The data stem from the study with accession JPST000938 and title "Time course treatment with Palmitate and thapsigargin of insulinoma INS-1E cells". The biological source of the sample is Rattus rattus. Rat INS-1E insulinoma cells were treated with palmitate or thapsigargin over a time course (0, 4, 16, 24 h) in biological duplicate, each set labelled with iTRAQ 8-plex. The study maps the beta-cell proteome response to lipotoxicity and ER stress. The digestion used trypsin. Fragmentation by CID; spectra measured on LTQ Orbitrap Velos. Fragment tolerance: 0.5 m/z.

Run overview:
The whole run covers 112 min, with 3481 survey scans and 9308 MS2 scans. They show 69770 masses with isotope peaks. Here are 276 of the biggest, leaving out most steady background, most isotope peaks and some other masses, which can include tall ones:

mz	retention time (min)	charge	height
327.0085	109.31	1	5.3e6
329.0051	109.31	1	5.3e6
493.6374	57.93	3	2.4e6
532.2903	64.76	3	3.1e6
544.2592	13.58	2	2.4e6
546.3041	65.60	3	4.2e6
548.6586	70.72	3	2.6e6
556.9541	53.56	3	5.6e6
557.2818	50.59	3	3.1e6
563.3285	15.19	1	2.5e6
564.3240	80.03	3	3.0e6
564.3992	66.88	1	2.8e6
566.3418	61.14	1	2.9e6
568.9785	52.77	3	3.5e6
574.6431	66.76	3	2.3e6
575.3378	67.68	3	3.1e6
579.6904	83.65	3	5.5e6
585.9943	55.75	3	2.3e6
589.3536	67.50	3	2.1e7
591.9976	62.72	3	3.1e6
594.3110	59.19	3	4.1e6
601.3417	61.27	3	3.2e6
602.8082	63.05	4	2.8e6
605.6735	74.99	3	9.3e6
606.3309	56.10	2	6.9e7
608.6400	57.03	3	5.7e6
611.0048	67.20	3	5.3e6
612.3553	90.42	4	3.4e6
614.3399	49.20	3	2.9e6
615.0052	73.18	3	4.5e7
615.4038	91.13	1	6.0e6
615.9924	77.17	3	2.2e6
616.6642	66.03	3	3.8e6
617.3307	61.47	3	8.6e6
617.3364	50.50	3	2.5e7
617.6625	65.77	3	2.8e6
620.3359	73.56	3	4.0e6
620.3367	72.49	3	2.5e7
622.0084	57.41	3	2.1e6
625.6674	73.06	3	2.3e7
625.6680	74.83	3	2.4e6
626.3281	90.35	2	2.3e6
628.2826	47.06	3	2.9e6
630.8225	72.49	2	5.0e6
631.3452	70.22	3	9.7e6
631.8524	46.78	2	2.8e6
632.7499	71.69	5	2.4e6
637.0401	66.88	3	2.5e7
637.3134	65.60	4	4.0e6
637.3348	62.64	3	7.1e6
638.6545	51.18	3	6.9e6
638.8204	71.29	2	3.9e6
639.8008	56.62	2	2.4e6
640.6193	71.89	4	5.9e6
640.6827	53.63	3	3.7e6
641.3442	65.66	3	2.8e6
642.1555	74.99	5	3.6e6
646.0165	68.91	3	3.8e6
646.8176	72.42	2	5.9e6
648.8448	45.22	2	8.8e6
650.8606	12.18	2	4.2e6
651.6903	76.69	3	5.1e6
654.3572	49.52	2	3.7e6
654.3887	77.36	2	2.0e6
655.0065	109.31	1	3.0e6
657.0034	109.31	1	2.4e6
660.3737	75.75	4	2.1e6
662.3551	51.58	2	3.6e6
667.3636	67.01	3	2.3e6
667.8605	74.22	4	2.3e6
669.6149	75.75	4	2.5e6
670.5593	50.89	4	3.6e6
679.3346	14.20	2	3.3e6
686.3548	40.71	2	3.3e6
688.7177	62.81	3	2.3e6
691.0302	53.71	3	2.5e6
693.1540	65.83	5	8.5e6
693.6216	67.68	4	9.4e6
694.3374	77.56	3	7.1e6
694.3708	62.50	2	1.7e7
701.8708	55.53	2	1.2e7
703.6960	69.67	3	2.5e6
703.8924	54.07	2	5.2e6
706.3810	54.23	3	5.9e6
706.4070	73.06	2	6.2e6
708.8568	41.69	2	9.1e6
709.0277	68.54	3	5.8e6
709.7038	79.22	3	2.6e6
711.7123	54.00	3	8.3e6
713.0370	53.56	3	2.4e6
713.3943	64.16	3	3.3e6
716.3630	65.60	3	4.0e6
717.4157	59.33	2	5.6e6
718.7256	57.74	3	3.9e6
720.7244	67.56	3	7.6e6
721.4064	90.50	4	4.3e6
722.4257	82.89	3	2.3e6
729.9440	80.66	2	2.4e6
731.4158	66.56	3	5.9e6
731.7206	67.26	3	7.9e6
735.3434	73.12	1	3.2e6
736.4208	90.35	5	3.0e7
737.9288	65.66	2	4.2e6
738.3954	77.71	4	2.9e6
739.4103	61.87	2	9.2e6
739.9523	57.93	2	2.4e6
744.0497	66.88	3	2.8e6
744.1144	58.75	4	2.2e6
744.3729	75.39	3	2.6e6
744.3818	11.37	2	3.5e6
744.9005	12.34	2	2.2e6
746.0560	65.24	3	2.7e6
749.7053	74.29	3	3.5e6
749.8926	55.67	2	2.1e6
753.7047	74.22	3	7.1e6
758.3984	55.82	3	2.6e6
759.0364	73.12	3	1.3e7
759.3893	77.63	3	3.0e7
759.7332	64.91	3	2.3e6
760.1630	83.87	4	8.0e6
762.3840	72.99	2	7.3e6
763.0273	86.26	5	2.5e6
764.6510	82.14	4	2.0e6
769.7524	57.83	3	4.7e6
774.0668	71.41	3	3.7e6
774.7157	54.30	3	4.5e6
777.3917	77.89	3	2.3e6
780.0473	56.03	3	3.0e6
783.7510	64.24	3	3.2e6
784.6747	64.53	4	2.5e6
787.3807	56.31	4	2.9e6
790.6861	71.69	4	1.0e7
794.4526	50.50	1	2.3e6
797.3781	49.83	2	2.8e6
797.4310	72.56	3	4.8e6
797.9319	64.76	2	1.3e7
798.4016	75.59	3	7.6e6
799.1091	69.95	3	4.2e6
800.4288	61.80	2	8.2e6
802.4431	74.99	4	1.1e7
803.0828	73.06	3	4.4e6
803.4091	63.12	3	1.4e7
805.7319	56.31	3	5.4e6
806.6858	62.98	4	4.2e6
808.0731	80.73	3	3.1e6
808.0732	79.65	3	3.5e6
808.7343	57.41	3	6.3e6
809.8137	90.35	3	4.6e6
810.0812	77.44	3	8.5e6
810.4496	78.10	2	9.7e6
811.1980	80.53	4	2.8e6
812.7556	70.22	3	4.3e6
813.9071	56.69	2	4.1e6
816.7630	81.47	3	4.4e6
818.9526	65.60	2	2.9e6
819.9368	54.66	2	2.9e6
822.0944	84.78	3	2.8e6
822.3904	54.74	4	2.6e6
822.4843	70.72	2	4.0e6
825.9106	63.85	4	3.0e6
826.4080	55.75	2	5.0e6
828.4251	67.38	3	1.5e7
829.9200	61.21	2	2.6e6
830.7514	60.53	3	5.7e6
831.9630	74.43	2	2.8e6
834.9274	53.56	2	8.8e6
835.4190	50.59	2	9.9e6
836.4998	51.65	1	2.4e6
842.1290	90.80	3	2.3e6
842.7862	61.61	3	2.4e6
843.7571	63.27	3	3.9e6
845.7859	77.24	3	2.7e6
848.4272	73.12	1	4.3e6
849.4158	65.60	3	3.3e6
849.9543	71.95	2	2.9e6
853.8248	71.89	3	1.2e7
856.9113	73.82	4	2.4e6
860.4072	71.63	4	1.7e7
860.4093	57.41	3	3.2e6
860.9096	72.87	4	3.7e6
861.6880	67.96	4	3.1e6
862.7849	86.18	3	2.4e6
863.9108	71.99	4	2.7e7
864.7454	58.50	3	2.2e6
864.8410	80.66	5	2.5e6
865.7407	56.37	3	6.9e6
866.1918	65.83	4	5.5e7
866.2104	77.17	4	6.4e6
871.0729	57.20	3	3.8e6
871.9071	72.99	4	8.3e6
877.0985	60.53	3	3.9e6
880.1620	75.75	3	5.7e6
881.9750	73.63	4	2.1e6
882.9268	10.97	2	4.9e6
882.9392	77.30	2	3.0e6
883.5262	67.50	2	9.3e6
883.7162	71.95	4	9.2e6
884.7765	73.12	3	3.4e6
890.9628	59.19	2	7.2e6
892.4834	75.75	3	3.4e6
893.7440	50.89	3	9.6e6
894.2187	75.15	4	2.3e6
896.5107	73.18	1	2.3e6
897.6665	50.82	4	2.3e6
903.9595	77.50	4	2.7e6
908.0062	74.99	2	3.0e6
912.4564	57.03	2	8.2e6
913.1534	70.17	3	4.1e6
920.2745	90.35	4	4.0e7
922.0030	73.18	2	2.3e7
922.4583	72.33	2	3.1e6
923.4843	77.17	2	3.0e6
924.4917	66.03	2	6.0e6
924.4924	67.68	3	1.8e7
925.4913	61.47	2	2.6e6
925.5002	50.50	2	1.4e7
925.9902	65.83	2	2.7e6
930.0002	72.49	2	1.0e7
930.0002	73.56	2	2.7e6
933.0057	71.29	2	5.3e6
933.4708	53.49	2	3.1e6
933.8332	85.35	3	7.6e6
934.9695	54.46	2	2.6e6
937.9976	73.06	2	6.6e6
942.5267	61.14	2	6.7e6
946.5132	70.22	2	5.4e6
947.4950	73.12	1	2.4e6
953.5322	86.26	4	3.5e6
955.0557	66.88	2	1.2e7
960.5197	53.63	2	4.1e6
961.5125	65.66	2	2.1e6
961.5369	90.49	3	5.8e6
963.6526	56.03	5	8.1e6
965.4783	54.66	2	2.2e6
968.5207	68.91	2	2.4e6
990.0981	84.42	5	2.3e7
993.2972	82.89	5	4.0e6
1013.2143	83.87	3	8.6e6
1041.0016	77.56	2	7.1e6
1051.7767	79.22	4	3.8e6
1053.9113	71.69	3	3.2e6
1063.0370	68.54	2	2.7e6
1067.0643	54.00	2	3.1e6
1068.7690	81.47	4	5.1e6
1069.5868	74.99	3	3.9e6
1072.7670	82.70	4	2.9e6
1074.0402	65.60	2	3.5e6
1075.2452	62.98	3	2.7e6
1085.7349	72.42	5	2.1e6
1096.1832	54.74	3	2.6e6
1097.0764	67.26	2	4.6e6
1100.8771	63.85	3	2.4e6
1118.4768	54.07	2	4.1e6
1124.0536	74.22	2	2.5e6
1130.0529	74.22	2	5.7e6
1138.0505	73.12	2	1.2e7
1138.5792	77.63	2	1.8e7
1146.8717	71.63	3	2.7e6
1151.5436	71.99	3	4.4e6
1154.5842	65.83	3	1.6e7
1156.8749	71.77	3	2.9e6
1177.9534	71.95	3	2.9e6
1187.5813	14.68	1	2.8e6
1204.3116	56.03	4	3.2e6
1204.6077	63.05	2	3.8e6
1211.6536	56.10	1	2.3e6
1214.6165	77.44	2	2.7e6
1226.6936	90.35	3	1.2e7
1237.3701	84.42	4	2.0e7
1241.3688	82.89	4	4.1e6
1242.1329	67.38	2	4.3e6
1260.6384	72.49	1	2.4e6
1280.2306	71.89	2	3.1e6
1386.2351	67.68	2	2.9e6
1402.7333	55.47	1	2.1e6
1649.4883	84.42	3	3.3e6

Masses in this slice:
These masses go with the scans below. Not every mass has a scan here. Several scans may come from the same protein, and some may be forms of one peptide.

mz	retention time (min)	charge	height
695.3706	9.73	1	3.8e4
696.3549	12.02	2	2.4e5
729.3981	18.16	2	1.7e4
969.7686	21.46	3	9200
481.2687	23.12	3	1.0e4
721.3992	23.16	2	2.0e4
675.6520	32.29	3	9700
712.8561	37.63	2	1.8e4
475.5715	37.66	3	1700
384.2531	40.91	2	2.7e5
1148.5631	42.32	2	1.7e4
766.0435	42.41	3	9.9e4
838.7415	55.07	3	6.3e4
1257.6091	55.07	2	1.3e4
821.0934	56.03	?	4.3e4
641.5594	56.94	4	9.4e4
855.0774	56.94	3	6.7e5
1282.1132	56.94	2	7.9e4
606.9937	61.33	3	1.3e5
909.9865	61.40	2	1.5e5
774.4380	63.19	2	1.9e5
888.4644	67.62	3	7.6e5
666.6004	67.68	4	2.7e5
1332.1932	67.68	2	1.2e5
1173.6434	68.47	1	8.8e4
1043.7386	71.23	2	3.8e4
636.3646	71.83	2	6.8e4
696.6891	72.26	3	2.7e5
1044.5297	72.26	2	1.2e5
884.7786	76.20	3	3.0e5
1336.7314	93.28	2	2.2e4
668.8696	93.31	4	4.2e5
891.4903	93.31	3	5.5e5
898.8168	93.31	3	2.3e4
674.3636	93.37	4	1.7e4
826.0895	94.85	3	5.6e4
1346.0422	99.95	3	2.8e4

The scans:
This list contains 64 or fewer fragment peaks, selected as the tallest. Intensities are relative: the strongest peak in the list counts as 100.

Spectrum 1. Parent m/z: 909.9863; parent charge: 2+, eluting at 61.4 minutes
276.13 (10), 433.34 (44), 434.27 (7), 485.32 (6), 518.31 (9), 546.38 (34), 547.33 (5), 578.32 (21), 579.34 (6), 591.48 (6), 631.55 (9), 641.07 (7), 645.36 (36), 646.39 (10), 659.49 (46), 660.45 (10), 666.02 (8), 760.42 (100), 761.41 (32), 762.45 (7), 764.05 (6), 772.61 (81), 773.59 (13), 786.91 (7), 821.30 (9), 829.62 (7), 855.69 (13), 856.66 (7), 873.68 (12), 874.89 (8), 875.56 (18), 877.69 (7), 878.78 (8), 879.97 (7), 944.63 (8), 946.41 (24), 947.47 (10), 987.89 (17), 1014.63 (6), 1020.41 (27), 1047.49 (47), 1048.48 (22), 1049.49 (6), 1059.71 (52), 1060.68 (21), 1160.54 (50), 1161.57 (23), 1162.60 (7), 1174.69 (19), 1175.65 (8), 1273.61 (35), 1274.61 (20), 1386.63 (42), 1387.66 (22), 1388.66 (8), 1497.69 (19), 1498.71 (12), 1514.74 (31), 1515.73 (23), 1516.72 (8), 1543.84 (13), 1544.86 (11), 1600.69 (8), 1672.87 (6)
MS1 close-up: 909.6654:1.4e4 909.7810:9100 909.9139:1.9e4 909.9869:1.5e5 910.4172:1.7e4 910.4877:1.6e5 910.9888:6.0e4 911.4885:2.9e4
Peptide candidates:
* (itraq8)-QLLLTADDRVNPC(cam) (very strong, 99%)
Fragment annotation:
760.42,y6
772.61,b4
1059.71,b7
1160.54,y10
1047.49,y9
659.49,b3
433.34,b1
1386.63,y12
645.36,y5
1273.61,y11
546.38,b2
761.41,y6 iso1
946.41,y8
1161.57,y10 iso1
1387.66,y12 iso1
1048.48,y9 iso1
1060.68,b7 iso1
1274.61,y11 iso1
1174.69,b8
875.56,y7
1543.84,b11
855.69,b5-H2O
773.59,b4 iso1
873.68,b5
1544.86,b11 iso1
276.13,y2
646.39,y5 iso1
947.47,y8 iso1
660.45,b3 iso1
821.30,b12 2+
518.31,a2
631.55,a3
1175.65,b8 iso1
944.63,b6
666.02,b9 2+
434.27,b1 iso1
547.33,b2 iso1

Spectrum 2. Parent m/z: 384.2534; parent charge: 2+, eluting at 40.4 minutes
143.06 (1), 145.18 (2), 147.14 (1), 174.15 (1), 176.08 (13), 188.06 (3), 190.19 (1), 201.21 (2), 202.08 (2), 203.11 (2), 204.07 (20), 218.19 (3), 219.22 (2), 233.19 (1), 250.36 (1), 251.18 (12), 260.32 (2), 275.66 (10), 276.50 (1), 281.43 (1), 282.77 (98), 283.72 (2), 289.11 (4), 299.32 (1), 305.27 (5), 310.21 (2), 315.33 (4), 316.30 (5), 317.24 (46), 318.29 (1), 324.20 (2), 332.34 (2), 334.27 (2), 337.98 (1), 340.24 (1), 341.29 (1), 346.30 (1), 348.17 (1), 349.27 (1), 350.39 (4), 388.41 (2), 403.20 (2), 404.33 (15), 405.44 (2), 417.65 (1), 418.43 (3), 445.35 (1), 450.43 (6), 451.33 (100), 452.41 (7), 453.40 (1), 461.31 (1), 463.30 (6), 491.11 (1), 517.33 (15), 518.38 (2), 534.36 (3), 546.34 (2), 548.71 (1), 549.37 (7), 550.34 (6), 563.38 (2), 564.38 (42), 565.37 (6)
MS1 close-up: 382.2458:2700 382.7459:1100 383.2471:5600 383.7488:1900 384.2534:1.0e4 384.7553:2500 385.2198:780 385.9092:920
Peptide candidates: unknown

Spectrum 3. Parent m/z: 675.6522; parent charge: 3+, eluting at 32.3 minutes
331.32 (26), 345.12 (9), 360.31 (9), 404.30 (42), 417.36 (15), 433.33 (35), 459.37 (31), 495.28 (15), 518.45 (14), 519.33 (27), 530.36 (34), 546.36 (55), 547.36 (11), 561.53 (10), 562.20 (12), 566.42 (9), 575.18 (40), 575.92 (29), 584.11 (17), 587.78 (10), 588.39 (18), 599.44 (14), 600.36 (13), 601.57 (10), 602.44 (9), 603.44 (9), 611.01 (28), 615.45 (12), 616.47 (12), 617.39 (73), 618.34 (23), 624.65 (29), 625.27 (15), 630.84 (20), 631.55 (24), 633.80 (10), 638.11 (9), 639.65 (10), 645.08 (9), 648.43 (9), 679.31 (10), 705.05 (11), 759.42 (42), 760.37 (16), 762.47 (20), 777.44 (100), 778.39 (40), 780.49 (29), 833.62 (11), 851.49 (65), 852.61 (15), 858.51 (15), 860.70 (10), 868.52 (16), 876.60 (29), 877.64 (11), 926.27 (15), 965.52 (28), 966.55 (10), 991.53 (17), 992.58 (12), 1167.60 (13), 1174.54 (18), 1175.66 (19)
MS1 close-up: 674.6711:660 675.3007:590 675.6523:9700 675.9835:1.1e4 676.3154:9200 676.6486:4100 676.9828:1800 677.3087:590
Peptide candidates: none found

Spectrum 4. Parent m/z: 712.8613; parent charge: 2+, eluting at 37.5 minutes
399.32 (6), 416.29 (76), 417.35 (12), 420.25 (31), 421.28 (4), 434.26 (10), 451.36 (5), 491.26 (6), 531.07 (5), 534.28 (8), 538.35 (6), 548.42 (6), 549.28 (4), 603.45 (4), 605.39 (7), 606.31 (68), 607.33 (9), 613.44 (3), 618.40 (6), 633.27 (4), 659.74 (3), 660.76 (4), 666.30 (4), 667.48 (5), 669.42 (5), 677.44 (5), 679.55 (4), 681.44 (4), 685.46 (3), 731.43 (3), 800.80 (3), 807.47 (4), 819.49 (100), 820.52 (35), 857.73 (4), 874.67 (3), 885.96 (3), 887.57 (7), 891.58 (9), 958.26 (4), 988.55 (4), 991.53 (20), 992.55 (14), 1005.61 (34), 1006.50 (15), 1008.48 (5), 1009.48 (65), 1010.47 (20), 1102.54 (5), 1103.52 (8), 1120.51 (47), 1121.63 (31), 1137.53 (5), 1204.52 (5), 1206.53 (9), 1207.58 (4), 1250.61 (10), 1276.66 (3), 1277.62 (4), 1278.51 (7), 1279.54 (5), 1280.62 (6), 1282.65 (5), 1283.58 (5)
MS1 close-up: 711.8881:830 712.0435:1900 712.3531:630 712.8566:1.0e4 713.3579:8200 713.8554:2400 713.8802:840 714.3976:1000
Peptide candidates:
* (itraq8)-DNC(cam)LSDAGIR (strong, 90%)
Fragment annotation:
416.29,y4
1009.48,b6
1120.51,b8-NH3
1005.61,y9
420.25,b1
1121.63,b8-NH3 iso1
1010.47,b6 iso1
991.53,b6-H2O
1006.50,y9 iso1
992.55,b6-H2O iso1
417.35,y4 iso1
1250.61,b9
891.58,y8
534.28,b2
618.40,y6
399.32,y4-NH3
1137.53,b8
677.44,b3-NH3
807.47,b4
988.55,y9-NH3
666.30,a3
421.28,b1 iso1
731.43,y7

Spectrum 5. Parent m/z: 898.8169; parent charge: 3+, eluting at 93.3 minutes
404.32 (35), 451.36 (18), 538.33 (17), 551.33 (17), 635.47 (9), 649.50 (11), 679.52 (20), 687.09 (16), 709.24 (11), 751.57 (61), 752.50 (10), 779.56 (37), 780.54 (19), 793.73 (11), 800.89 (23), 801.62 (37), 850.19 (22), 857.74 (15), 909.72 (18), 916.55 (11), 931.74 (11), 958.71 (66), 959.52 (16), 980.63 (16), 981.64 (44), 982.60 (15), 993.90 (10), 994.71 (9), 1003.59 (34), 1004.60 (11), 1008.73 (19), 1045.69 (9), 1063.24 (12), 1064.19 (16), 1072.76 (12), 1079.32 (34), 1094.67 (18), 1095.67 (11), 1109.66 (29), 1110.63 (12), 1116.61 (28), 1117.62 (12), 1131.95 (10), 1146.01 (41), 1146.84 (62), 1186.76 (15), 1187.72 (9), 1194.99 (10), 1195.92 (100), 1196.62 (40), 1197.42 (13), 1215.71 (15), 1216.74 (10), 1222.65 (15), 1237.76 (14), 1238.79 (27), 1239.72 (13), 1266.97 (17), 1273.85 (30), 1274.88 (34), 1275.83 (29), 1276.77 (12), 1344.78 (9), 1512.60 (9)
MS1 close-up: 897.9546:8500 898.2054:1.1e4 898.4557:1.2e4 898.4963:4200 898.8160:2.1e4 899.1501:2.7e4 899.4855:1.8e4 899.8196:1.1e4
Peptide candidates: unknown

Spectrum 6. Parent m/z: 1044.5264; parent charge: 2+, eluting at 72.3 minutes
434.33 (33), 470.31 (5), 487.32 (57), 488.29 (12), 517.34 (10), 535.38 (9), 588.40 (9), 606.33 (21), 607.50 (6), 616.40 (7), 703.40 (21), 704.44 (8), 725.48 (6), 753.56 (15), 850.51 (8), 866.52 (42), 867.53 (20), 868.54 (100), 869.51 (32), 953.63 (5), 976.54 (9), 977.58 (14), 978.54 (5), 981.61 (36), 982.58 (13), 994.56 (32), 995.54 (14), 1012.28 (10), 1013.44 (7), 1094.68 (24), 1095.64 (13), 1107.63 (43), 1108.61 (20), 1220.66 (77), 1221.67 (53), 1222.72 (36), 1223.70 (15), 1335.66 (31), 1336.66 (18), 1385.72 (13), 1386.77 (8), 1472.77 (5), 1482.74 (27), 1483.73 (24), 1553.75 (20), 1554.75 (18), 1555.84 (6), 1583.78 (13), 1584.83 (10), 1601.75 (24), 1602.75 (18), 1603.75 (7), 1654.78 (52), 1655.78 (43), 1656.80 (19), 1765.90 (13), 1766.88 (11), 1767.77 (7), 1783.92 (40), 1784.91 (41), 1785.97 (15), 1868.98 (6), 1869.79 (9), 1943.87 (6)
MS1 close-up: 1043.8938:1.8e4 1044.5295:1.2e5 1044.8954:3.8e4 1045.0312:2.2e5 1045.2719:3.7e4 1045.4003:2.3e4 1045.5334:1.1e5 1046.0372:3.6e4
Peptide candidates:
* (itraq8)-ETAFDILQYSEPQSR (very strong, 99%)
Fragment annotation:
868.54,b5
1220.66,y10
487.32,y4
1221.67,y10 iso1
1654.78,y14
1107.63,y9
1655.78,y14 iso1
866.52,y7
981.61,b6
434.33,b1
869.51,b5 iso1
994.56,y8
1335.66,y11
1482.74,y12
1094.68,b7
1483.73,y12 iso1
1601.75,b11
703.40,y6
606.33,b3
1108.61,y9 iso1
1553.75,y13
867.53,y7 iso1
1602.75,b11 iso1
1554.75,y13 iso1
1336.66,y11 iso1
753.56,b4
995.54,y8 iso1
977.58,y8-NH3
1095.64,b7 iso1
1385.72,b9
1583.78,b11-H2O
982.58,b6 iso1
488.29,y4 iso1
517.34,b2-H2O
535.38,b2
976.54,y8-H2O
588.40,b3-H2O
1386.77,b9 iso1
850.51,b5-H2O
704.44,y6 iso1
616.40,y5
725.48,a4
607.50,b3 iso1
470.31,y4-NH3
978.54,y8-NH3 iso1
1472.77,b10
953.63,a6

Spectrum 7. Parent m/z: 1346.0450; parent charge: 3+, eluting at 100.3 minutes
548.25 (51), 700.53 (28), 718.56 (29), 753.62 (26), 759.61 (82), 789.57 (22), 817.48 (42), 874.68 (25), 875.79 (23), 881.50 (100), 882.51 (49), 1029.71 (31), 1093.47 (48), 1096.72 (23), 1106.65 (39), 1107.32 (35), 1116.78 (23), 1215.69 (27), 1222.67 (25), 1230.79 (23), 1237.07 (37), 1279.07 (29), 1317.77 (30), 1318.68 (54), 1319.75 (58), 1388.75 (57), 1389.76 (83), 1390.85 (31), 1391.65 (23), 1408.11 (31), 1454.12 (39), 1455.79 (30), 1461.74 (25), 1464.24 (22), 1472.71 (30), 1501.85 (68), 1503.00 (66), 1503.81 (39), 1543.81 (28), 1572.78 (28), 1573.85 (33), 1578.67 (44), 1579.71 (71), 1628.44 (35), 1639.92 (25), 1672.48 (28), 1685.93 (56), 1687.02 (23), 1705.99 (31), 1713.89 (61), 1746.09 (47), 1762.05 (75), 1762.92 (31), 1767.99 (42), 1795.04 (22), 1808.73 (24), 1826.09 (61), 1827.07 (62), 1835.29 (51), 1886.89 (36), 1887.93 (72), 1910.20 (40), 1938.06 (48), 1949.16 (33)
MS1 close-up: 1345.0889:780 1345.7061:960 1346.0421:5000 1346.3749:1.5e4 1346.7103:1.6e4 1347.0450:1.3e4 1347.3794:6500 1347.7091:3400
Peptide candidates:
* (itraq8)-GADM(ox)SVPDEK(itraq8)GNPPLW(diox)LALASNLEDIASTLVR (very weak, 35%)
Fragment annotation:
881.50,b6
759.61,y7
1501.85,y14
1503.00,y14 iso1
1388.75,y13
1685.93,y16
548.25,b3
882.51,b6 iso1
1093.47,b8
1578.67,y26 2+
1573.85,y15 iso1
1408.11,y23 2+
1317.77,y12
1472.71,y24 2+
1572.78,y15
874.68,y8
1222.67,b9
1116.78,y10
1687.02,y16 iso1
1230.79,y11

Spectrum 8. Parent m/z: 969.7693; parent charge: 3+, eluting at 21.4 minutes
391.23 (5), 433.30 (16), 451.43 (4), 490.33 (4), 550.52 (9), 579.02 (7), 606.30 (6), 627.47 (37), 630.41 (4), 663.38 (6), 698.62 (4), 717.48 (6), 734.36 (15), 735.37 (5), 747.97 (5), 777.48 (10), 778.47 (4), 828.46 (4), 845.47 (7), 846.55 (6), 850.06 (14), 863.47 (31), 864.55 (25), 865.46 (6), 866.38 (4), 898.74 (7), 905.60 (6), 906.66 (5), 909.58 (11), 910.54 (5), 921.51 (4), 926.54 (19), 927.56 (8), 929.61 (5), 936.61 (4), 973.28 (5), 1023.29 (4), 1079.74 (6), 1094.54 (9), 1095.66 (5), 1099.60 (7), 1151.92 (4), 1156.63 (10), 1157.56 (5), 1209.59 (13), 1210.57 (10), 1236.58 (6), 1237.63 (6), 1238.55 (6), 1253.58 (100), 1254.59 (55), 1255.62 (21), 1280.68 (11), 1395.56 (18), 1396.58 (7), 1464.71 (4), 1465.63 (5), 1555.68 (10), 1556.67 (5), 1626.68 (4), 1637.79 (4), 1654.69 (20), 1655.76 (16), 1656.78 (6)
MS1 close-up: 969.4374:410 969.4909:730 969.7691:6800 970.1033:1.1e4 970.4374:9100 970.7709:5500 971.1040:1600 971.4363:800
Peptide candidates:
* (itraq8)-QTENSTEDADC(cam)VPGHVEQNTSER (very strong, 99%)
Fragment annotation:
1253.58,y11
1254.59,y11 iso1
627.47,y11 2+
863.47,y7
1654.69,b12
1395.56,b10
1655.76,b12 iso1
433.30,b1
734.36,y6
850.06,y15 2+
1209.59,b8
1280.68,b9
1156.63,y10
1555.68,b11
1210.57,b8 iso1
777.48,b4
1094.54,b7
550.52,y9 2+
1099.60,y9
1396.58,b10 iso1
845.47,y7-H2O
1236.58,y11-NH3
663.38,b3
606.30,y5
1237.63,y11-NH3 iso1
1095.66,b7 iso1
1556.67,b11 iso1
735.37,y6 iso1
747.97,y13-H2O 2+
1157.56,y10 iso1
391.23,y3

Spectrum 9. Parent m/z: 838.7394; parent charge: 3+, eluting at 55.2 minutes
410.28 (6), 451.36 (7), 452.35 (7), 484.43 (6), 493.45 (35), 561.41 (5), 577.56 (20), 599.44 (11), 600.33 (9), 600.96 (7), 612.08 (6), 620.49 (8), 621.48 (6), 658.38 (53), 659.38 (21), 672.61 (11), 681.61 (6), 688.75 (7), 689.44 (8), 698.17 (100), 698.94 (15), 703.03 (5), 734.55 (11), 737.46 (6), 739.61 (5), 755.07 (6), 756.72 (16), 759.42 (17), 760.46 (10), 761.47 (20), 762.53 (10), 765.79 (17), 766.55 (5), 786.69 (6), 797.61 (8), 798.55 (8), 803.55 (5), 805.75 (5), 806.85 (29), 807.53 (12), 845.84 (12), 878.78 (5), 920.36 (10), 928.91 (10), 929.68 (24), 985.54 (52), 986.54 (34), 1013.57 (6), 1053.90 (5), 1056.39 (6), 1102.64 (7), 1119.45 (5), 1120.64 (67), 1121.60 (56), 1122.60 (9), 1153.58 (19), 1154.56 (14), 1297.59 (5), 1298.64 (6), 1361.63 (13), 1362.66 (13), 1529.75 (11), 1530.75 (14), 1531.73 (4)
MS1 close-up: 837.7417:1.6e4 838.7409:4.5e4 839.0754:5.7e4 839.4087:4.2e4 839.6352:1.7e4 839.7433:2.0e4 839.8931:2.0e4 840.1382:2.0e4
Peptide candidates:
* (itraq8)-M(ox)FPEPPTPGSPAPETPPDSSR (very strong, 99%)
Fragment annotation:
698.17,y14 2+
1120.64,b7
1121.60,b7 iso1
658.38,y6
985.54,y9
493.45,y9 2+
986.54,y9 iso1
659.38,y6 iso1
577.56,y11 2+
1153.58,y11
765.79,b12 2+
759.42,y7
756.72,b12-H2O 2+
1154.56,y11 iso1
1362.66,b10 iso1
1361.63,b10
845.84,y17 2+
807.53,b4-H2O
672.61,b10-H2O 2+
1529.75,b12
599.44,b2
760.46,y7 iso1
928.91,b15 2+
1102.64,b7-H2O
681.61,b10 2+
561.41,y5
1297.59,y13

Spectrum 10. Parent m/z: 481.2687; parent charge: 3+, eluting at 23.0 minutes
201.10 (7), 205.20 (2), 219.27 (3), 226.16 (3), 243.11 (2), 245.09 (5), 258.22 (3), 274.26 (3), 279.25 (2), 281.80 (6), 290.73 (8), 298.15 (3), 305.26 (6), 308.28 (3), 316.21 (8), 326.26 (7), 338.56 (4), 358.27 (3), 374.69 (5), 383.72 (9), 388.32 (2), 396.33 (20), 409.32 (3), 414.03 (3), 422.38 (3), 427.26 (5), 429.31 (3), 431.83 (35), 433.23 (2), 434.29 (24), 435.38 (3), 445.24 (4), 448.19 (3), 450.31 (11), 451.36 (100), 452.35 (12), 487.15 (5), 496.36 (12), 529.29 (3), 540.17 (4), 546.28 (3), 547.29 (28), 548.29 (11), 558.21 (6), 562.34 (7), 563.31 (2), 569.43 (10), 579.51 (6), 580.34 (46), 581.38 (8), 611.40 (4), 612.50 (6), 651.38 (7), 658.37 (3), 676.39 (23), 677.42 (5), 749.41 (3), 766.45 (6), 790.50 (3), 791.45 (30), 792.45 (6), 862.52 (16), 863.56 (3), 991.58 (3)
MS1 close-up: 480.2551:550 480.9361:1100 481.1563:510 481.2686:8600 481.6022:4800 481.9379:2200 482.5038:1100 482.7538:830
Peptide candidates:
* (itraq8)-ELEDAEK(itraq8) (strong, 85%)
* (itraq8)-EIEDAEK(itraq8) (very weak, 10%)
Leucine and isoleucine cannot be told apart here.
Fragment annotation, assuming the first:
451.36,y1
580.34,y2
431.83,b5 2+
791.45,b4
547.29,b2
434.29,b1
676.39,b3
396.33,b4 2+
862.52,b5
452.35,y1 iso1
548.29,b2 iso1
383.72,y4 2+
290.73,y2 2+
581.38,y2 iso1
651.38,y3
562.34,y2-H2O
792.45,b4 iso1
766.45,y4
677.42,b3 iso1
435.38,b1 iso1
863.56,b5 iso1
658.37,b3-H2O

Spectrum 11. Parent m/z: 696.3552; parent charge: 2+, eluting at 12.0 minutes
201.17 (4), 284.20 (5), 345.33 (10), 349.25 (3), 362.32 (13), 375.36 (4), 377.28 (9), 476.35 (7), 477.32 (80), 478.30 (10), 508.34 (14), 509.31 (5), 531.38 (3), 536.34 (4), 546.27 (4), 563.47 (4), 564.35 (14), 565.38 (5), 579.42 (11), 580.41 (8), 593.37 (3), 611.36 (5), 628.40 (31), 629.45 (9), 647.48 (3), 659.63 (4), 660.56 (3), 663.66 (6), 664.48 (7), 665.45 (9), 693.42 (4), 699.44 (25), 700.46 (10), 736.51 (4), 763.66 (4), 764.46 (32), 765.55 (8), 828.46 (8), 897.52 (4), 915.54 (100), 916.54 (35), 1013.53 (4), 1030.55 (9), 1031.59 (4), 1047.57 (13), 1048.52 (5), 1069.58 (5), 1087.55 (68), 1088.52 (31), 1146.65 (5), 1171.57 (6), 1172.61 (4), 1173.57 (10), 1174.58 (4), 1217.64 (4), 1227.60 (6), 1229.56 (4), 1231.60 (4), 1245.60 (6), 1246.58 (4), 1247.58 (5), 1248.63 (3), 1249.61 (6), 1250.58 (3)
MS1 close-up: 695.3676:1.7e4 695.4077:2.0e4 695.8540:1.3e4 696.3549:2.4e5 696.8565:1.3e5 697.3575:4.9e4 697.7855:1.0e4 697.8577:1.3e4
Peptide candidates:
* (itraq8)-GDSEAPGEVAR (very strong, 99%)
Fragment annotation:
915.54,y9
477.32,b2
916.54,y9 iso1
764.46,b5
628.40,y6
699.44,y7
564.35,b3
1047.57,b8
362.32,b1
345.33,y3
478.30,b2 iso1
700.46,y7 iso1
629.45,y6 iso1
665.45,a4
1030.55,y10
765.55,b5 iso1
828.46,y8
1146.65,b9
611.36,y6-NH3
1048.52,b8 iso1
565.38,b3 iso1
897.52,y9-H2O
736.51,a5
693.42,b4
1031.59,y10 iso1
1217.64,b10
546.27,b3-H2O
1013.53,y10-NH3
536.34,a3
531.38,y5

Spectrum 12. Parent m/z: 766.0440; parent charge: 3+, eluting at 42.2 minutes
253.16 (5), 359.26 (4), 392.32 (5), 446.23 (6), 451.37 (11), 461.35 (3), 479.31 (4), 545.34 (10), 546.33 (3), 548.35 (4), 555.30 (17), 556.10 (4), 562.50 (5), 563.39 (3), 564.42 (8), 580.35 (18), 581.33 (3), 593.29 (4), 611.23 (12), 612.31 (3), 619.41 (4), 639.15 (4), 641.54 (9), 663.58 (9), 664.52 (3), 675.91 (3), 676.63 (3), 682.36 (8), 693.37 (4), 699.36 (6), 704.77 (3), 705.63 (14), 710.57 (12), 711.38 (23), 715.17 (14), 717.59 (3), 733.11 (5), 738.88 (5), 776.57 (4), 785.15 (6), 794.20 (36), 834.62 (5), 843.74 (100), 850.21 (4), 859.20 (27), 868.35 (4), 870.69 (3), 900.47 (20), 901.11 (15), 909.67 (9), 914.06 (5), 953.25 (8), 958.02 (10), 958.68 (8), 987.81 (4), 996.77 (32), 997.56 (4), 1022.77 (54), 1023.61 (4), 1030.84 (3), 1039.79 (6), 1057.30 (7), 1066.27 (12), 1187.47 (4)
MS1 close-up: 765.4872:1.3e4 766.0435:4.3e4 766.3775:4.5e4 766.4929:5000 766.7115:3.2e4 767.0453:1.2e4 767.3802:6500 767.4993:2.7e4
Peptide candidates:
* (itraq8)-SSTPK(itraq8)GDM(ox)SAVNDESF (very strong, 99%)
Fragment annotation:
843.74,b11 2+
1022.77,b14 2+
794.20,b10 2+
859.20,y13 2+
900.47,b12 2+ or y14-H2O 2+
580.35,b3
555.30,b5 2+
715.17,b8 2+
1066.27,b15 2+
710.57,y6
611.23,y5
451.37,a2
958.02,b13 2+
909.67,y14 2+
641.54,b7 2+
953.25,y15 2+
253.16,y2
392.32,b1
593.29,y5-H2O
1187.47,y11
868.35,y8
479.31,b2
461.35,b2-H2O
612.31,y5 iso1
581.33,b3 iso1

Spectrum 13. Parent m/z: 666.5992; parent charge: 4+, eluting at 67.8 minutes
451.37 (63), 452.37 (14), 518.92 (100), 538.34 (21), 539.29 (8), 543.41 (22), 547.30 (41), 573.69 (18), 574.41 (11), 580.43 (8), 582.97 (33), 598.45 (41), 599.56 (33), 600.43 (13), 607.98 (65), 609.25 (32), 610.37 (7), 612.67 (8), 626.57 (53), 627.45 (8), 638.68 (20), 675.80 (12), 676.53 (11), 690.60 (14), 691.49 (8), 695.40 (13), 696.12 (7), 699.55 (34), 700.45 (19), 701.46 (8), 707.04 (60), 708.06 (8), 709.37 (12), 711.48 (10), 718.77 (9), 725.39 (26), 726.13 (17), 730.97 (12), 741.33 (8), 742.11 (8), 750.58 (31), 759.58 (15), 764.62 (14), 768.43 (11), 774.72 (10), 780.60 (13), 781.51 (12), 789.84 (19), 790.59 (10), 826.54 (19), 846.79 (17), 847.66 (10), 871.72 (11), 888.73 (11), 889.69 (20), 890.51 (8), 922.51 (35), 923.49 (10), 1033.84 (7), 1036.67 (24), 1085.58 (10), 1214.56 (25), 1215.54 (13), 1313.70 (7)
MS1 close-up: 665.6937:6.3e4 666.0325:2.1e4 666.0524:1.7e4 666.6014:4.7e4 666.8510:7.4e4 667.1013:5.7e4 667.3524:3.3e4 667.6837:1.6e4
Peptide candidates:
* (itraq8)-NQPDYYEVVSQPIDLM(ox)K(itraq8) (very strong, 99%)
Fragment annotation:
518.92,y6 2+
607.98,b7 2+
451.37,y1
707.04,b9 2+
626.57,y8 2+
598.45,y2
547.30,b2
922.51,b5
582.97,y7 2+
750.58,b10 2+
725.39,y10 2+
1214.56,b7
1036.67,y6
826.54,y4
759.58,b4
452.37,y1 iso1
1215.54,b7 iso1
675.80,y9 2+
871.72,y12 2+
1085.58,b6
923.49,b5 iso1
711.48,y3
741.33,b4-H2O or b10-H2O 2+
580.43,y2-H2O
1033.84,b15 2+
1313.70,b8

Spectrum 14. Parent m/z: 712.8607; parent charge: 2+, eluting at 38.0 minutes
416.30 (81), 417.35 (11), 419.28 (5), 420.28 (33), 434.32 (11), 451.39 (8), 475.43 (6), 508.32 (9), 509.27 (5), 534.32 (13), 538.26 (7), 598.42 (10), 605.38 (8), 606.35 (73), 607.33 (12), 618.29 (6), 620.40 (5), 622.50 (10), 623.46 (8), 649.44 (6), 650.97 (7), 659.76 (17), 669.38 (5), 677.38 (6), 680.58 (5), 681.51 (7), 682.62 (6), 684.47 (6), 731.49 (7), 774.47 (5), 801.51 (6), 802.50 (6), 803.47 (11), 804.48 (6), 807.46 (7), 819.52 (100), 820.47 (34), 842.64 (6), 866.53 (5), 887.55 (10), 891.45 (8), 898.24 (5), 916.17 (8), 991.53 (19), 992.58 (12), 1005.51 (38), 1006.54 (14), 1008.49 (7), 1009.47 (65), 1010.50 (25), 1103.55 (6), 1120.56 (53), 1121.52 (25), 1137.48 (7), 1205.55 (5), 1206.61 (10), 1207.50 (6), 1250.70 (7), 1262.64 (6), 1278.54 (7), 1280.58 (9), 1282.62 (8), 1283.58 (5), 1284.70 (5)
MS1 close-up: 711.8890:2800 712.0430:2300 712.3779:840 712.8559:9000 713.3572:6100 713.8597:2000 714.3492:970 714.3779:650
The same precursor as scan 4 and at about the same time. Shared peaks include scan 4's b6, b8, b9, y4, y6, y7, y8 and y9.
Peptide candidates:
* (itraq8)-DNC(cam)LSDAGIR (very strong, 99%)
Fragment annotation:
416.30,y4
1009.47,b6
1120.56,b8-NH3
1005.51,y9
420.28,b1
1121.52,b8-NH3 iso1
1010.50,b6 iso1
991.53,b6-H2O
1006.54,y9 iso1
534.32,b2
992.58,b6-H2O iso1
417.35,y4 iso1
891.45,y8
1137.48,b8
807.46,b4
1250.70,b9
731.49,y7
618.29,y6
677.38,b3-NH3
866.53,a5

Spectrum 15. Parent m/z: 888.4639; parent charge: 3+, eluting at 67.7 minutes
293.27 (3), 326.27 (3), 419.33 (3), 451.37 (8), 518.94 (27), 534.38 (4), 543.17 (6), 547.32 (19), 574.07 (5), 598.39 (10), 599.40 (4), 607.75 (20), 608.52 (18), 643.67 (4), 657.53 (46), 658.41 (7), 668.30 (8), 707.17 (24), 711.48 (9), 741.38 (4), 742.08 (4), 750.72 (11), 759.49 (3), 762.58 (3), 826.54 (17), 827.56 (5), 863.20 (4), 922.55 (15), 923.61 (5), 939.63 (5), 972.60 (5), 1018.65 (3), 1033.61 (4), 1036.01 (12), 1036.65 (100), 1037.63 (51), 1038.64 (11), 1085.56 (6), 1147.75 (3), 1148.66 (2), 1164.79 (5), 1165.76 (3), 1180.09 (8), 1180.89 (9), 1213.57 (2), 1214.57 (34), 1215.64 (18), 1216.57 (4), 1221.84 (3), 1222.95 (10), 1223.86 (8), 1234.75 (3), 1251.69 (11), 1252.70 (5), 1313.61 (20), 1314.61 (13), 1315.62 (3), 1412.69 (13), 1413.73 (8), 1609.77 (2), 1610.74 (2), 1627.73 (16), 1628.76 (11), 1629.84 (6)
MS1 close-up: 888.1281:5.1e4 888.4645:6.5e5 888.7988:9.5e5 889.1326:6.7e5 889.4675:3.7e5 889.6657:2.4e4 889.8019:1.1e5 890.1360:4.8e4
The same neutral mass as scan 13, in a different charge state and at about the same time. Recurring here: that scan's b10 2+, b15 2+, y1, y2, y3, y4, y6 and y6 2+.
Peptide candidates:
* (itraq8)-NQPDYYEVVSQPIDLM(ox)K(itraq8) (very strong, 99%)
Fragment annotation:
1036.65,y6
1037.63,y6 iso1
657.53,b8 2+
1214.57,b7
518.94,y6 2+
707.17,b9 2+
607.75,b7 2+
1313.61,b8
547.32,b2
1215.64,b7 iso1
826.54,y4
1627.73,b11
922.55,b5 or y5-NH3
1314.61,b8 iso1
1412.69,b9
1628.76,b11 iso1
750.72,b10 2+
1251.69,y8
598.39,y2
711.48,y3
1413.73,b9 iso1
451.37,y1
1085.56,b6
1252.70,y8 iso1
827.56,y4 iso1
1164.79,y7
939.63,y5
1033.61,b15 2+
599.40,y2 iso1
759.49,b4
419.33,b1
1165.76,y7 iso1
1234.75,y8-NH3
1018.65,y6-H2O
1609.77,b11-H2O

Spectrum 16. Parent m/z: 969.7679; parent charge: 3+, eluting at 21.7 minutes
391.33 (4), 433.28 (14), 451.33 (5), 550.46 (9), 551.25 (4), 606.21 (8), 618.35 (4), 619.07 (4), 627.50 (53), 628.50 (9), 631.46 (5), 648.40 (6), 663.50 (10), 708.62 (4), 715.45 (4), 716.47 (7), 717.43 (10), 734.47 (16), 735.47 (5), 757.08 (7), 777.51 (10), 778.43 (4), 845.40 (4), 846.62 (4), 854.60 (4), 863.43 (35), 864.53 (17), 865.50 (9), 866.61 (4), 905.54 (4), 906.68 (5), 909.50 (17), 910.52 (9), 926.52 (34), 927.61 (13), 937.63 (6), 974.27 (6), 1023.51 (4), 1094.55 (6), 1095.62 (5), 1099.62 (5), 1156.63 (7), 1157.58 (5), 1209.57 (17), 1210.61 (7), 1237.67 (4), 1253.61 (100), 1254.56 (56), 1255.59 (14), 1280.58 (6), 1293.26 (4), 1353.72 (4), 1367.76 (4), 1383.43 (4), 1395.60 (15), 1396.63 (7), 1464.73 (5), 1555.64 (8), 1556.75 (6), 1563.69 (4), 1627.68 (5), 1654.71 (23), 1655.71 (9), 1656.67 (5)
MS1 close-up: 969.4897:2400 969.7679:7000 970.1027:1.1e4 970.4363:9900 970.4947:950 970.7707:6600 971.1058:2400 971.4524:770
Same precursor as scan 8 and at about the same time. Recurring here: scan 8's y5, y6, y7, y9, y9 2+, y10, y11 and y11 2+.
Peptide candidates:
* (itraq8)-QTENSTEDADC(cam)VPGHVEQNTSER (very strong, 99%)
Fragment annotation:
1253.61,y11
1254.56,y11 iso1
627.50,y11 2+
863.43,y7
1654.71,b12
1209.57,b8
734.47,y6
1395.60,b10
433.28,b1
663.50,b3
777.51,b4
717.43,y6-NH3
1655.71,b12 iso1
550.46,y9 2+
606.21,y5
1555.64,b11
1210.61,b8 iso1
1396.63,b10 iso1
1156.63,y10
757.08,y13 2+
1280.58,b9
1556.75,b11 iso1
1094.55,b7
735.47,y6 iso1
1157.58,y10 iso1
1095.62,b7 iso1
1099.62,y9
1627.68,y14
845.40,y7-H2O
618.35,y11-H2O 2+
391.33,y3

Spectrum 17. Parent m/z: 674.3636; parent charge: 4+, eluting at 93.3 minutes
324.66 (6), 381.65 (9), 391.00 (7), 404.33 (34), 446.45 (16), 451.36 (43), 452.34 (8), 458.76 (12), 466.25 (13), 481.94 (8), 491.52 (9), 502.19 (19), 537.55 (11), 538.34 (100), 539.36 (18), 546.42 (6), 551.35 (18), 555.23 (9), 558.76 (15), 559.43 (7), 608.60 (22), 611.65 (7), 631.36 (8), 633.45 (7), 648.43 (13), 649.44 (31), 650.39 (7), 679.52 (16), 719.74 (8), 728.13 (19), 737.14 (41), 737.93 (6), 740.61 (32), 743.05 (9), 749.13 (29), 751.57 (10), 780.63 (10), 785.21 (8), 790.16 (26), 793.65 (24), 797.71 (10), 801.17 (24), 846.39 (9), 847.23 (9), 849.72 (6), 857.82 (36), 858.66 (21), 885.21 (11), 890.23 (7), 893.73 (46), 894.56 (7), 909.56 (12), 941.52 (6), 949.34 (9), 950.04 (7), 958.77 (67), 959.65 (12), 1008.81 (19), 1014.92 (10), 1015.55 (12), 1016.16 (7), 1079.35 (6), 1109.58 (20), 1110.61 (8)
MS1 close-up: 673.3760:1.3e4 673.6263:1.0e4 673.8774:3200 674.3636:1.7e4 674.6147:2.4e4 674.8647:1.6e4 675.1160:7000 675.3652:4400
Peptide candidates:
* (itraq8)-VFQTEAELQEVISDLQSK(itraq8) with a sodium ion in place of a proton (+21.982 Da); the site is not settled (strong, 90%)
Fragment annotation:
538.34,y2
958.77,b14 2+
893.73,y13 2+
451.36,y1
737.14,y10 2+
857.82,y12 2+
404.33,b1
740.61,b10 2+
649.44,y3-NH3
790.16,b11 2+
793.65,y11 2+
608.60,y8 2+
1109.58,b7
1008.81,y15 2+
539.36,y2 iso1
551.35,b2
679.52,b3
648.43,y3-H2O
909.56,b5
458.76,y5 2+
1014.92,b15 2+
846.39,b12 2+
1110.61,b7 iso1
452.34,y1 iso1
650.39,y3-NH3 iso1
890.23,b13 2+
1079.35,b16 2+

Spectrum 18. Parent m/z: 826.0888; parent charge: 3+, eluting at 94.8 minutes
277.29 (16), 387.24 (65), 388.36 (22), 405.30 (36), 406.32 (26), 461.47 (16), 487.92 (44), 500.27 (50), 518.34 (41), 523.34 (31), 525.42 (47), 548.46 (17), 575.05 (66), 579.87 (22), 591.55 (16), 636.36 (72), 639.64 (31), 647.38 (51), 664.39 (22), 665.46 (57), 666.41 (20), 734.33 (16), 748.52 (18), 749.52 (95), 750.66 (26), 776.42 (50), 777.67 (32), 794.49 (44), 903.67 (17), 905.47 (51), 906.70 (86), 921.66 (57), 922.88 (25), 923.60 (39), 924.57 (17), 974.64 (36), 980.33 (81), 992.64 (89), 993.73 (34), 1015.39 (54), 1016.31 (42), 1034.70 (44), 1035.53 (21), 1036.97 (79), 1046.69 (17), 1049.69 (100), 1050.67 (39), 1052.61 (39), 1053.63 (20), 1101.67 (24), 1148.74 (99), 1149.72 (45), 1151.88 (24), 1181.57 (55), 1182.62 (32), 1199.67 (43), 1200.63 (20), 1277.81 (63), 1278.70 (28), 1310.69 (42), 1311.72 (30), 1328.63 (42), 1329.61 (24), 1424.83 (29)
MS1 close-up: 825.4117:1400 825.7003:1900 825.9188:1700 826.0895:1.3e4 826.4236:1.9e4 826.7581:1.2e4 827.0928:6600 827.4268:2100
Peptide candidates:
* (itraq8)-VGEGFEEETVDGRK(itraq8)C(cam)R (strong, 90%)
Fragment annotation:
980.33,y5
1036.97,y15 2+
1181.57,b8
905.47,y4-H2O or b6-H2O
647.38,b4
794.49,b5
923.60,y4
1052.61,b7
777.67,y10 2+ or b12 2+
1182.62,b8 iso1
1424.83,y9
1151.88,b15 2+
1053.63,b7 iso1
548.46,y6 2+
924.57,y4 iso1
591.55,b8 2+
461.47,b2

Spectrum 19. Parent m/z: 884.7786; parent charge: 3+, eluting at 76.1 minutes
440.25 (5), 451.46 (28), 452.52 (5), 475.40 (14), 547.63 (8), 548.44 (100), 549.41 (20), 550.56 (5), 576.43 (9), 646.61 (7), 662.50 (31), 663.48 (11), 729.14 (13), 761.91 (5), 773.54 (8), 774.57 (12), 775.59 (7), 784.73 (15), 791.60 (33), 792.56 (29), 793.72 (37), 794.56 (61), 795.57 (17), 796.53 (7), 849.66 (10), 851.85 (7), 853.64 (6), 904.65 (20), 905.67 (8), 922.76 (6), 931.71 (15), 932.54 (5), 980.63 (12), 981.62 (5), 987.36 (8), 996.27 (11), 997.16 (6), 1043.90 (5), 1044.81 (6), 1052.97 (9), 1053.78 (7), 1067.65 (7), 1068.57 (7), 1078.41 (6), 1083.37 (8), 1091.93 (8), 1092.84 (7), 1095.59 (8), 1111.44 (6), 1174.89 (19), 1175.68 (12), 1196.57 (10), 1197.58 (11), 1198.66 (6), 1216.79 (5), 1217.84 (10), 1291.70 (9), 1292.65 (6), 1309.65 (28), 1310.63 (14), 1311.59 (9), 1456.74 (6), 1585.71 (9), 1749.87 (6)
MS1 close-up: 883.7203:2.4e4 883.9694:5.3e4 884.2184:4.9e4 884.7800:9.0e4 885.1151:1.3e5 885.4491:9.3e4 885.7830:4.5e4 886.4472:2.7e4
Peptide candidates: not identified

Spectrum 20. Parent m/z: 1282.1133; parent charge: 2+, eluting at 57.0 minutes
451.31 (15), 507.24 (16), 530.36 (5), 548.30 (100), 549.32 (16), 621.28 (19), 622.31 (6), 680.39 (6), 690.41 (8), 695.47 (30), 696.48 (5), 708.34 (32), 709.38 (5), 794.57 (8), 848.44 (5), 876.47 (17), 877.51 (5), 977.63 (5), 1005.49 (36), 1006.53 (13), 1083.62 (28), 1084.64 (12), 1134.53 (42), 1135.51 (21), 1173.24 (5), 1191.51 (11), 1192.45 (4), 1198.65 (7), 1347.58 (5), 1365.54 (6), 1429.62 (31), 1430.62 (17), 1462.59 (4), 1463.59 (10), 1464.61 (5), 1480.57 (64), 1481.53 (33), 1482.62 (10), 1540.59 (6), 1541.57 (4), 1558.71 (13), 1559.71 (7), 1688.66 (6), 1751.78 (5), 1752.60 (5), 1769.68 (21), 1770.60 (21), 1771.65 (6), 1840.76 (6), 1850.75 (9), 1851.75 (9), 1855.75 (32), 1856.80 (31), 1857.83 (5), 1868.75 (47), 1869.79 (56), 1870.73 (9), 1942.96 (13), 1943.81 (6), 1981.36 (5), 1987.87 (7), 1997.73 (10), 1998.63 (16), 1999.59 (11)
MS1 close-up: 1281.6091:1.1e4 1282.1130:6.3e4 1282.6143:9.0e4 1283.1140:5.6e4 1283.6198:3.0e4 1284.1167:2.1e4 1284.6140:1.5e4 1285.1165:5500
Peptide candidates:
* (itraq8)-W(ox)NSPAEEGSSDC(cam)EVFPK(itraq8) (strong, 90%)
Fragment annotation:
548.30,y2
1480.57,b11
1869.79,b14 iso1
1868.75,b14
1134.53,b7
1005.49,b6
1481.53,b11 iso1
1855.75,y14
708.34,b3
1429.62,y10
1856.80,y14 iso1
695.47,y3
1083.62,y6
1769.68,b13
1770.60,b13 iso1
1135.51,b7 iso1
621.28,b2
876.47,b5
1430.62,y10 iso1
549.32,y2 iso1
507.24,b1
451.31,y1
1006.53,b6 iso1
1942.96,y15
1558.71,y11
1084.64,y6 iso1
1191.51,b8
1997.73,b15-H2O
1463.59,b11-NH3
1850.75,b14-H2O
690.41,b3-H2O
794.57,y4
1987.87,a15
1198.65,y7
1559.71,y11 iso1
622.31,b2 iso1
1540.59,y11-H2O
1365.54,b10
1943.81,y15 iso1
680.39,a3
1840.76,a14
1347.58,b10-H2O
709.38,b3 iso1
696.48,y3 iso1
877.51,b5 iso1
530.36,y2-H2O
1751.78,b13-H2O
1464.61,b11-NH3 iso1
848.44,a5
1192.45,b8 iso1
1462.59,b11-H2O
1541.57,y11-H2O iso1

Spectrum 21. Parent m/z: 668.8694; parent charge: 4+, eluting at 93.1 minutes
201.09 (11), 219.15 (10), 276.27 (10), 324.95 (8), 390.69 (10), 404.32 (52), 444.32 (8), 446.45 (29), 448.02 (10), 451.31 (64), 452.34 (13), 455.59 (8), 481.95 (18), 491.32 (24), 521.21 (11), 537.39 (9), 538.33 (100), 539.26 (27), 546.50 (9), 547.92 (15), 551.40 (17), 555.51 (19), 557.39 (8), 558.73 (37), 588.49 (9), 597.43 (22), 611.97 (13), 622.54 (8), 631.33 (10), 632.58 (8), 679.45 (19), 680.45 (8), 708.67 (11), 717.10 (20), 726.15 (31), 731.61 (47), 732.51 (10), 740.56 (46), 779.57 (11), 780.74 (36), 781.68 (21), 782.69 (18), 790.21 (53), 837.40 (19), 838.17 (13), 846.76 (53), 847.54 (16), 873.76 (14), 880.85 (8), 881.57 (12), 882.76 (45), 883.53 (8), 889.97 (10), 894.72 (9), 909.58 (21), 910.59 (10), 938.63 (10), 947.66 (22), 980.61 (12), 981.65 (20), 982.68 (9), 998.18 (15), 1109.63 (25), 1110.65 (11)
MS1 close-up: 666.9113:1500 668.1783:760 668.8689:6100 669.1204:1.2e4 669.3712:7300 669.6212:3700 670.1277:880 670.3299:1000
Against scan 17, the neutral mass is about 21.98 Da lighter. The peaks in common include that scan's b5, b7, b10 2+, b11 2+, b12 2+, b13 2+, y1 and y2. Shifted by that mass, divided by the ion's charge: scan 17's y5 2+ to 448.02, y8 2+ to 597.43, y10 2+ to 726.15, y13 2+ to 882.76.
Peptide candidates:
* (itraq8)-VFQTEAELQEVISDLQSK(itraq8) (very strong, 99%)
Fragment annotation:
538.33,y2
451.31,y1
790.21,b11 2+
846.76,b12 2+
404.32,b1
731.61,b10-H2O 2+
740.56,b10 2+
882.76,y13 2+
726.15,y10 2+
539.26,y2 iso1
1109.63,b7
597.43,y8 2+
909.58,b5
981.65,y6
679.45,b3
551.40,b2
547.92,y7 2+
452.34,y1 iso1
980.61,b6
1110.65,b7 iso1
779.57,y4
889.97,b13 2+
448.02,y5 2+
910.59,b5 iso1
982.68,y6 iso1
680.45,b3 iso1
324.95,y3-H2O 2+

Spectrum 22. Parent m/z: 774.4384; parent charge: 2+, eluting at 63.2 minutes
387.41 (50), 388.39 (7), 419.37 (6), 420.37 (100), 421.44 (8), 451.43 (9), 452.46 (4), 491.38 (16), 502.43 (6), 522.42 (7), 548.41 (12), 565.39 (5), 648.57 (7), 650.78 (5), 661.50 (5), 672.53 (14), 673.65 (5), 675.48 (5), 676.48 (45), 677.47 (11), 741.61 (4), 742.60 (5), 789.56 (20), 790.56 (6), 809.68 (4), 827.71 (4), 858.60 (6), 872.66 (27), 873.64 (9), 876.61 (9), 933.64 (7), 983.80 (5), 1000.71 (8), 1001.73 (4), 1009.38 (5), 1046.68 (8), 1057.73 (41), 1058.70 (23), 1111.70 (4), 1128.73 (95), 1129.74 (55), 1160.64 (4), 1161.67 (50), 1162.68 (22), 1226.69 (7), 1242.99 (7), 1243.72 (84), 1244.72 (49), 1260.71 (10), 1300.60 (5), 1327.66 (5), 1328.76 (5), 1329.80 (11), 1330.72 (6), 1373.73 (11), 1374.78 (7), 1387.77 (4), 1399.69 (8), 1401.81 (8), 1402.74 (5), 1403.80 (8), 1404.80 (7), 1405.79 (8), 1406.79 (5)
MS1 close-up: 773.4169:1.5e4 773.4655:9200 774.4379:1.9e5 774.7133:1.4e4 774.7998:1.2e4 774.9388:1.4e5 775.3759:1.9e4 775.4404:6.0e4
Peptide candidates:
* (itraq8)-DQAAVTEQLLR (moderate, 65%)
Fragment annotation:
420.37,b1
1128.73,y10
1243.72,b9-NH3
1129.74,y10 iso1
1244.72,b9-NH3 iso1
872.66,b6-H2O
789.56,b5
672.53,b4-H2O
548.41,b2
1373.73,b10
1260.71,b9
873.64,b6-H2O iso1
421.44,b1 iso1
1000.71,y9
1374.78,b10 iso1
790.56,b5 iso1
858.60,y7
673.65,b4-H2O iso1
741.61,y6-H2O
1111.70,y10-NH3

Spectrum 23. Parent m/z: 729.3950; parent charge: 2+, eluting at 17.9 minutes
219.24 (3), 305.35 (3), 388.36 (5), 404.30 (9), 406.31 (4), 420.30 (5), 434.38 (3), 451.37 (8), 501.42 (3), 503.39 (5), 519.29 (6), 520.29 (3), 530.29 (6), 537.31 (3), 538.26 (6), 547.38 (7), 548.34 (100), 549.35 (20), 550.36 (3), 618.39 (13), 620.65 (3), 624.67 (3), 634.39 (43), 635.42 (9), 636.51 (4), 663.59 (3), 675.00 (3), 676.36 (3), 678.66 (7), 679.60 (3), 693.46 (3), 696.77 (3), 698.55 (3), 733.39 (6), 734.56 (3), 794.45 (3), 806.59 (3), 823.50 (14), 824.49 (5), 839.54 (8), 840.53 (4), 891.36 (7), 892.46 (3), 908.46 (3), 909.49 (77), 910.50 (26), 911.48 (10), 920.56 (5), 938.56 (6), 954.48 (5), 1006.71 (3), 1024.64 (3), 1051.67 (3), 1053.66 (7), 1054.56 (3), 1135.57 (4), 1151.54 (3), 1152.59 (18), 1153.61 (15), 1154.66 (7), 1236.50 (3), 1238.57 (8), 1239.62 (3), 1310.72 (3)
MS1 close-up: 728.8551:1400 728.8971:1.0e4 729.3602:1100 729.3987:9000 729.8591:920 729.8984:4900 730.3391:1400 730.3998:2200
Peptide candidates: unidentified

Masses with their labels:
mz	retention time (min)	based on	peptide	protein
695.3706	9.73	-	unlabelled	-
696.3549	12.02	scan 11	(itraq8)-GDSEAPGEVAR	Rnf40
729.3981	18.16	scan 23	unlabelled	-
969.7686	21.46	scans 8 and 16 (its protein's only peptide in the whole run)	(itraq8)-QTENSTEDADC(cam)VPGHVEQNTSER	Pja2 (rests on one peptide)
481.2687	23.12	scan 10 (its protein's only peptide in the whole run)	(itraq8)-ELEDAEK(itraq8)	Psmd6 (rests on one peptide)
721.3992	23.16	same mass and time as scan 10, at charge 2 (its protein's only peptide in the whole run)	(itraq8)-ELEDAEK(itraq8)	Psmd6 (rests on one peptide)
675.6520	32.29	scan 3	unlabelled	-
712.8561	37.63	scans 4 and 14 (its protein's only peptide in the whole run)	(itraq8)-DNC(cam)LSDAGIR	Lrrc42 (rests on one peptide)
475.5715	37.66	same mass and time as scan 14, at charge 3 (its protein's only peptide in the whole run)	(itraq8)-DNC(cam)LSDAGIR	Lrrc42 (rests on one peptide)
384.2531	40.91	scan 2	unlabelled	-
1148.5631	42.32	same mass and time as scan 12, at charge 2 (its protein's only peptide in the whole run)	(itraq8)-SSTPK(itraq8)GDM(ox)SAVNDESF	RING1 and YY1 binding protein (A0ABK0M3Z6) (rests on one peptide)
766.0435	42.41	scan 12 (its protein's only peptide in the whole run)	(itraq8)-SSTPK(itraq8)GDM(ox)SAVNDESF	RING1 and YY1 binding protein (A0ABK0M3Z6) (rests on one peptide)
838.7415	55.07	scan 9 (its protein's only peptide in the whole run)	(itraq8)-M(ox)FPEPPTPGSPAPETPPDSSR	Syt5 (rests on one peptide)
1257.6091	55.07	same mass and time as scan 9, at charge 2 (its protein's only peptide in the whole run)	(itraq8)-M(ox)FPEPPTPGSPAPETPPDSSR	Syt5 (rests on one peptide)
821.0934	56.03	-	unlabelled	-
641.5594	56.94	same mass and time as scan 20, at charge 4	(itraq8)-W(ox)NSPAEEGSSDC(cam)EVFPK(itraq8)	Hspa4
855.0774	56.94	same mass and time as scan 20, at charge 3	(itraq8)-W(ox)NSPAEEGSSDC(cam)EVFPK(itraq8)	Hspa4
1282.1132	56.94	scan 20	(itraq8)-W(ox)NSPAEEGSSDC(cam)EVFPK(itraq8)	Hspa4
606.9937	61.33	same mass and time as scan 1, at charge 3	(itraq8)-QLLLTADDRVNPC(cam)	Aldoa
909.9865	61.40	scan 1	(itraq8)-QLLLTADDRVNPC(cam)	Aldoa
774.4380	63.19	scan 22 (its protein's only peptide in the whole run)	(itraq8)-DQAAVTEQLLR (uncertain)	Dhdds, if the peptide is right (rests on one peptide)
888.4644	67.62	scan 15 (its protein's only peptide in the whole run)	(itraq8)-NQPDYYEVVSQPIDLM(ox)K(itraq8)	Protein polybromo-1 (A6KG07) (rests on one peptide)
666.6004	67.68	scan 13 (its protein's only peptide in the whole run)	(itraq8)-NQPDYYEVVSQPIDLM(ox)K(itraq8)	Protein polybromo-1 (A6KG07) (rests on one peptide)
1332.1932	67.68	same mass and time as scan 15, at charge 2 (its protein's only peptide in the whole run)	(itraq8)-NQPDYYEVVSQPIDLM(ox)K(itraq8)	Protein polybromo-1 (A6KG07) (rests on one peptide)
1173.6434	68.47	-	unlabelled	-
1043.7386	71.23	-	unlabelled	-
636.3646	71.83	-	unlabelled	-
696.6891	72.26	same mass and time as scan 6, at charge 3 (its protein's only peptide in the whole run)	(itraq8)-ETAFDILQYSEPQSR	St3gal5 (rests on one peptide)
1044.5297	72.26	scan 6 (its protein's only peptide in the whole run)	(itraq8)-ETAFDILQYSEPQSR	St3gal5 (rests on one peptide)
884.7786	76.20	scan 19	unlabelled	-
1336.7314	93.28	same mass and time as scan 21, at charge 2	(itraq8)-VFQTEAELQEVISDLQSK(itraq8)	Rad50
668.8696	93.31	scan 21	(itraq8)-VFQTEAELQEVISDLQSK(itraq8)	Rad50
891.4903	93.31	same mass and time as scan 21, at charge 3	(itraq8)-VFQTEAELQEVISDLQSK(itraq8)	Rad50
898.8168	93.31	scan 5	unlabelled	-
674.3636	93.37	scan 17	(itraq8)-VFQTEAELQEVISDLQSK(itraq8) with a sodium ion in place of a proton (+21.982 Da) (unlocalised)	Rad50
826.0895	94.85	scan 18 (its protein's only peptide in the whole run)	(itraq8)-VGEGFEEETVDGRK(itraq8)C(cam)R	Crabp1 (rests on one peptide)
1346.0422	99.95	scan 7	(itraq8)-GADM(ox)SVPDEK(itraq8)GNPPLW(diox)LALASNLEDIASTLVR (only a guess)	Ankfy1, if the peptide is right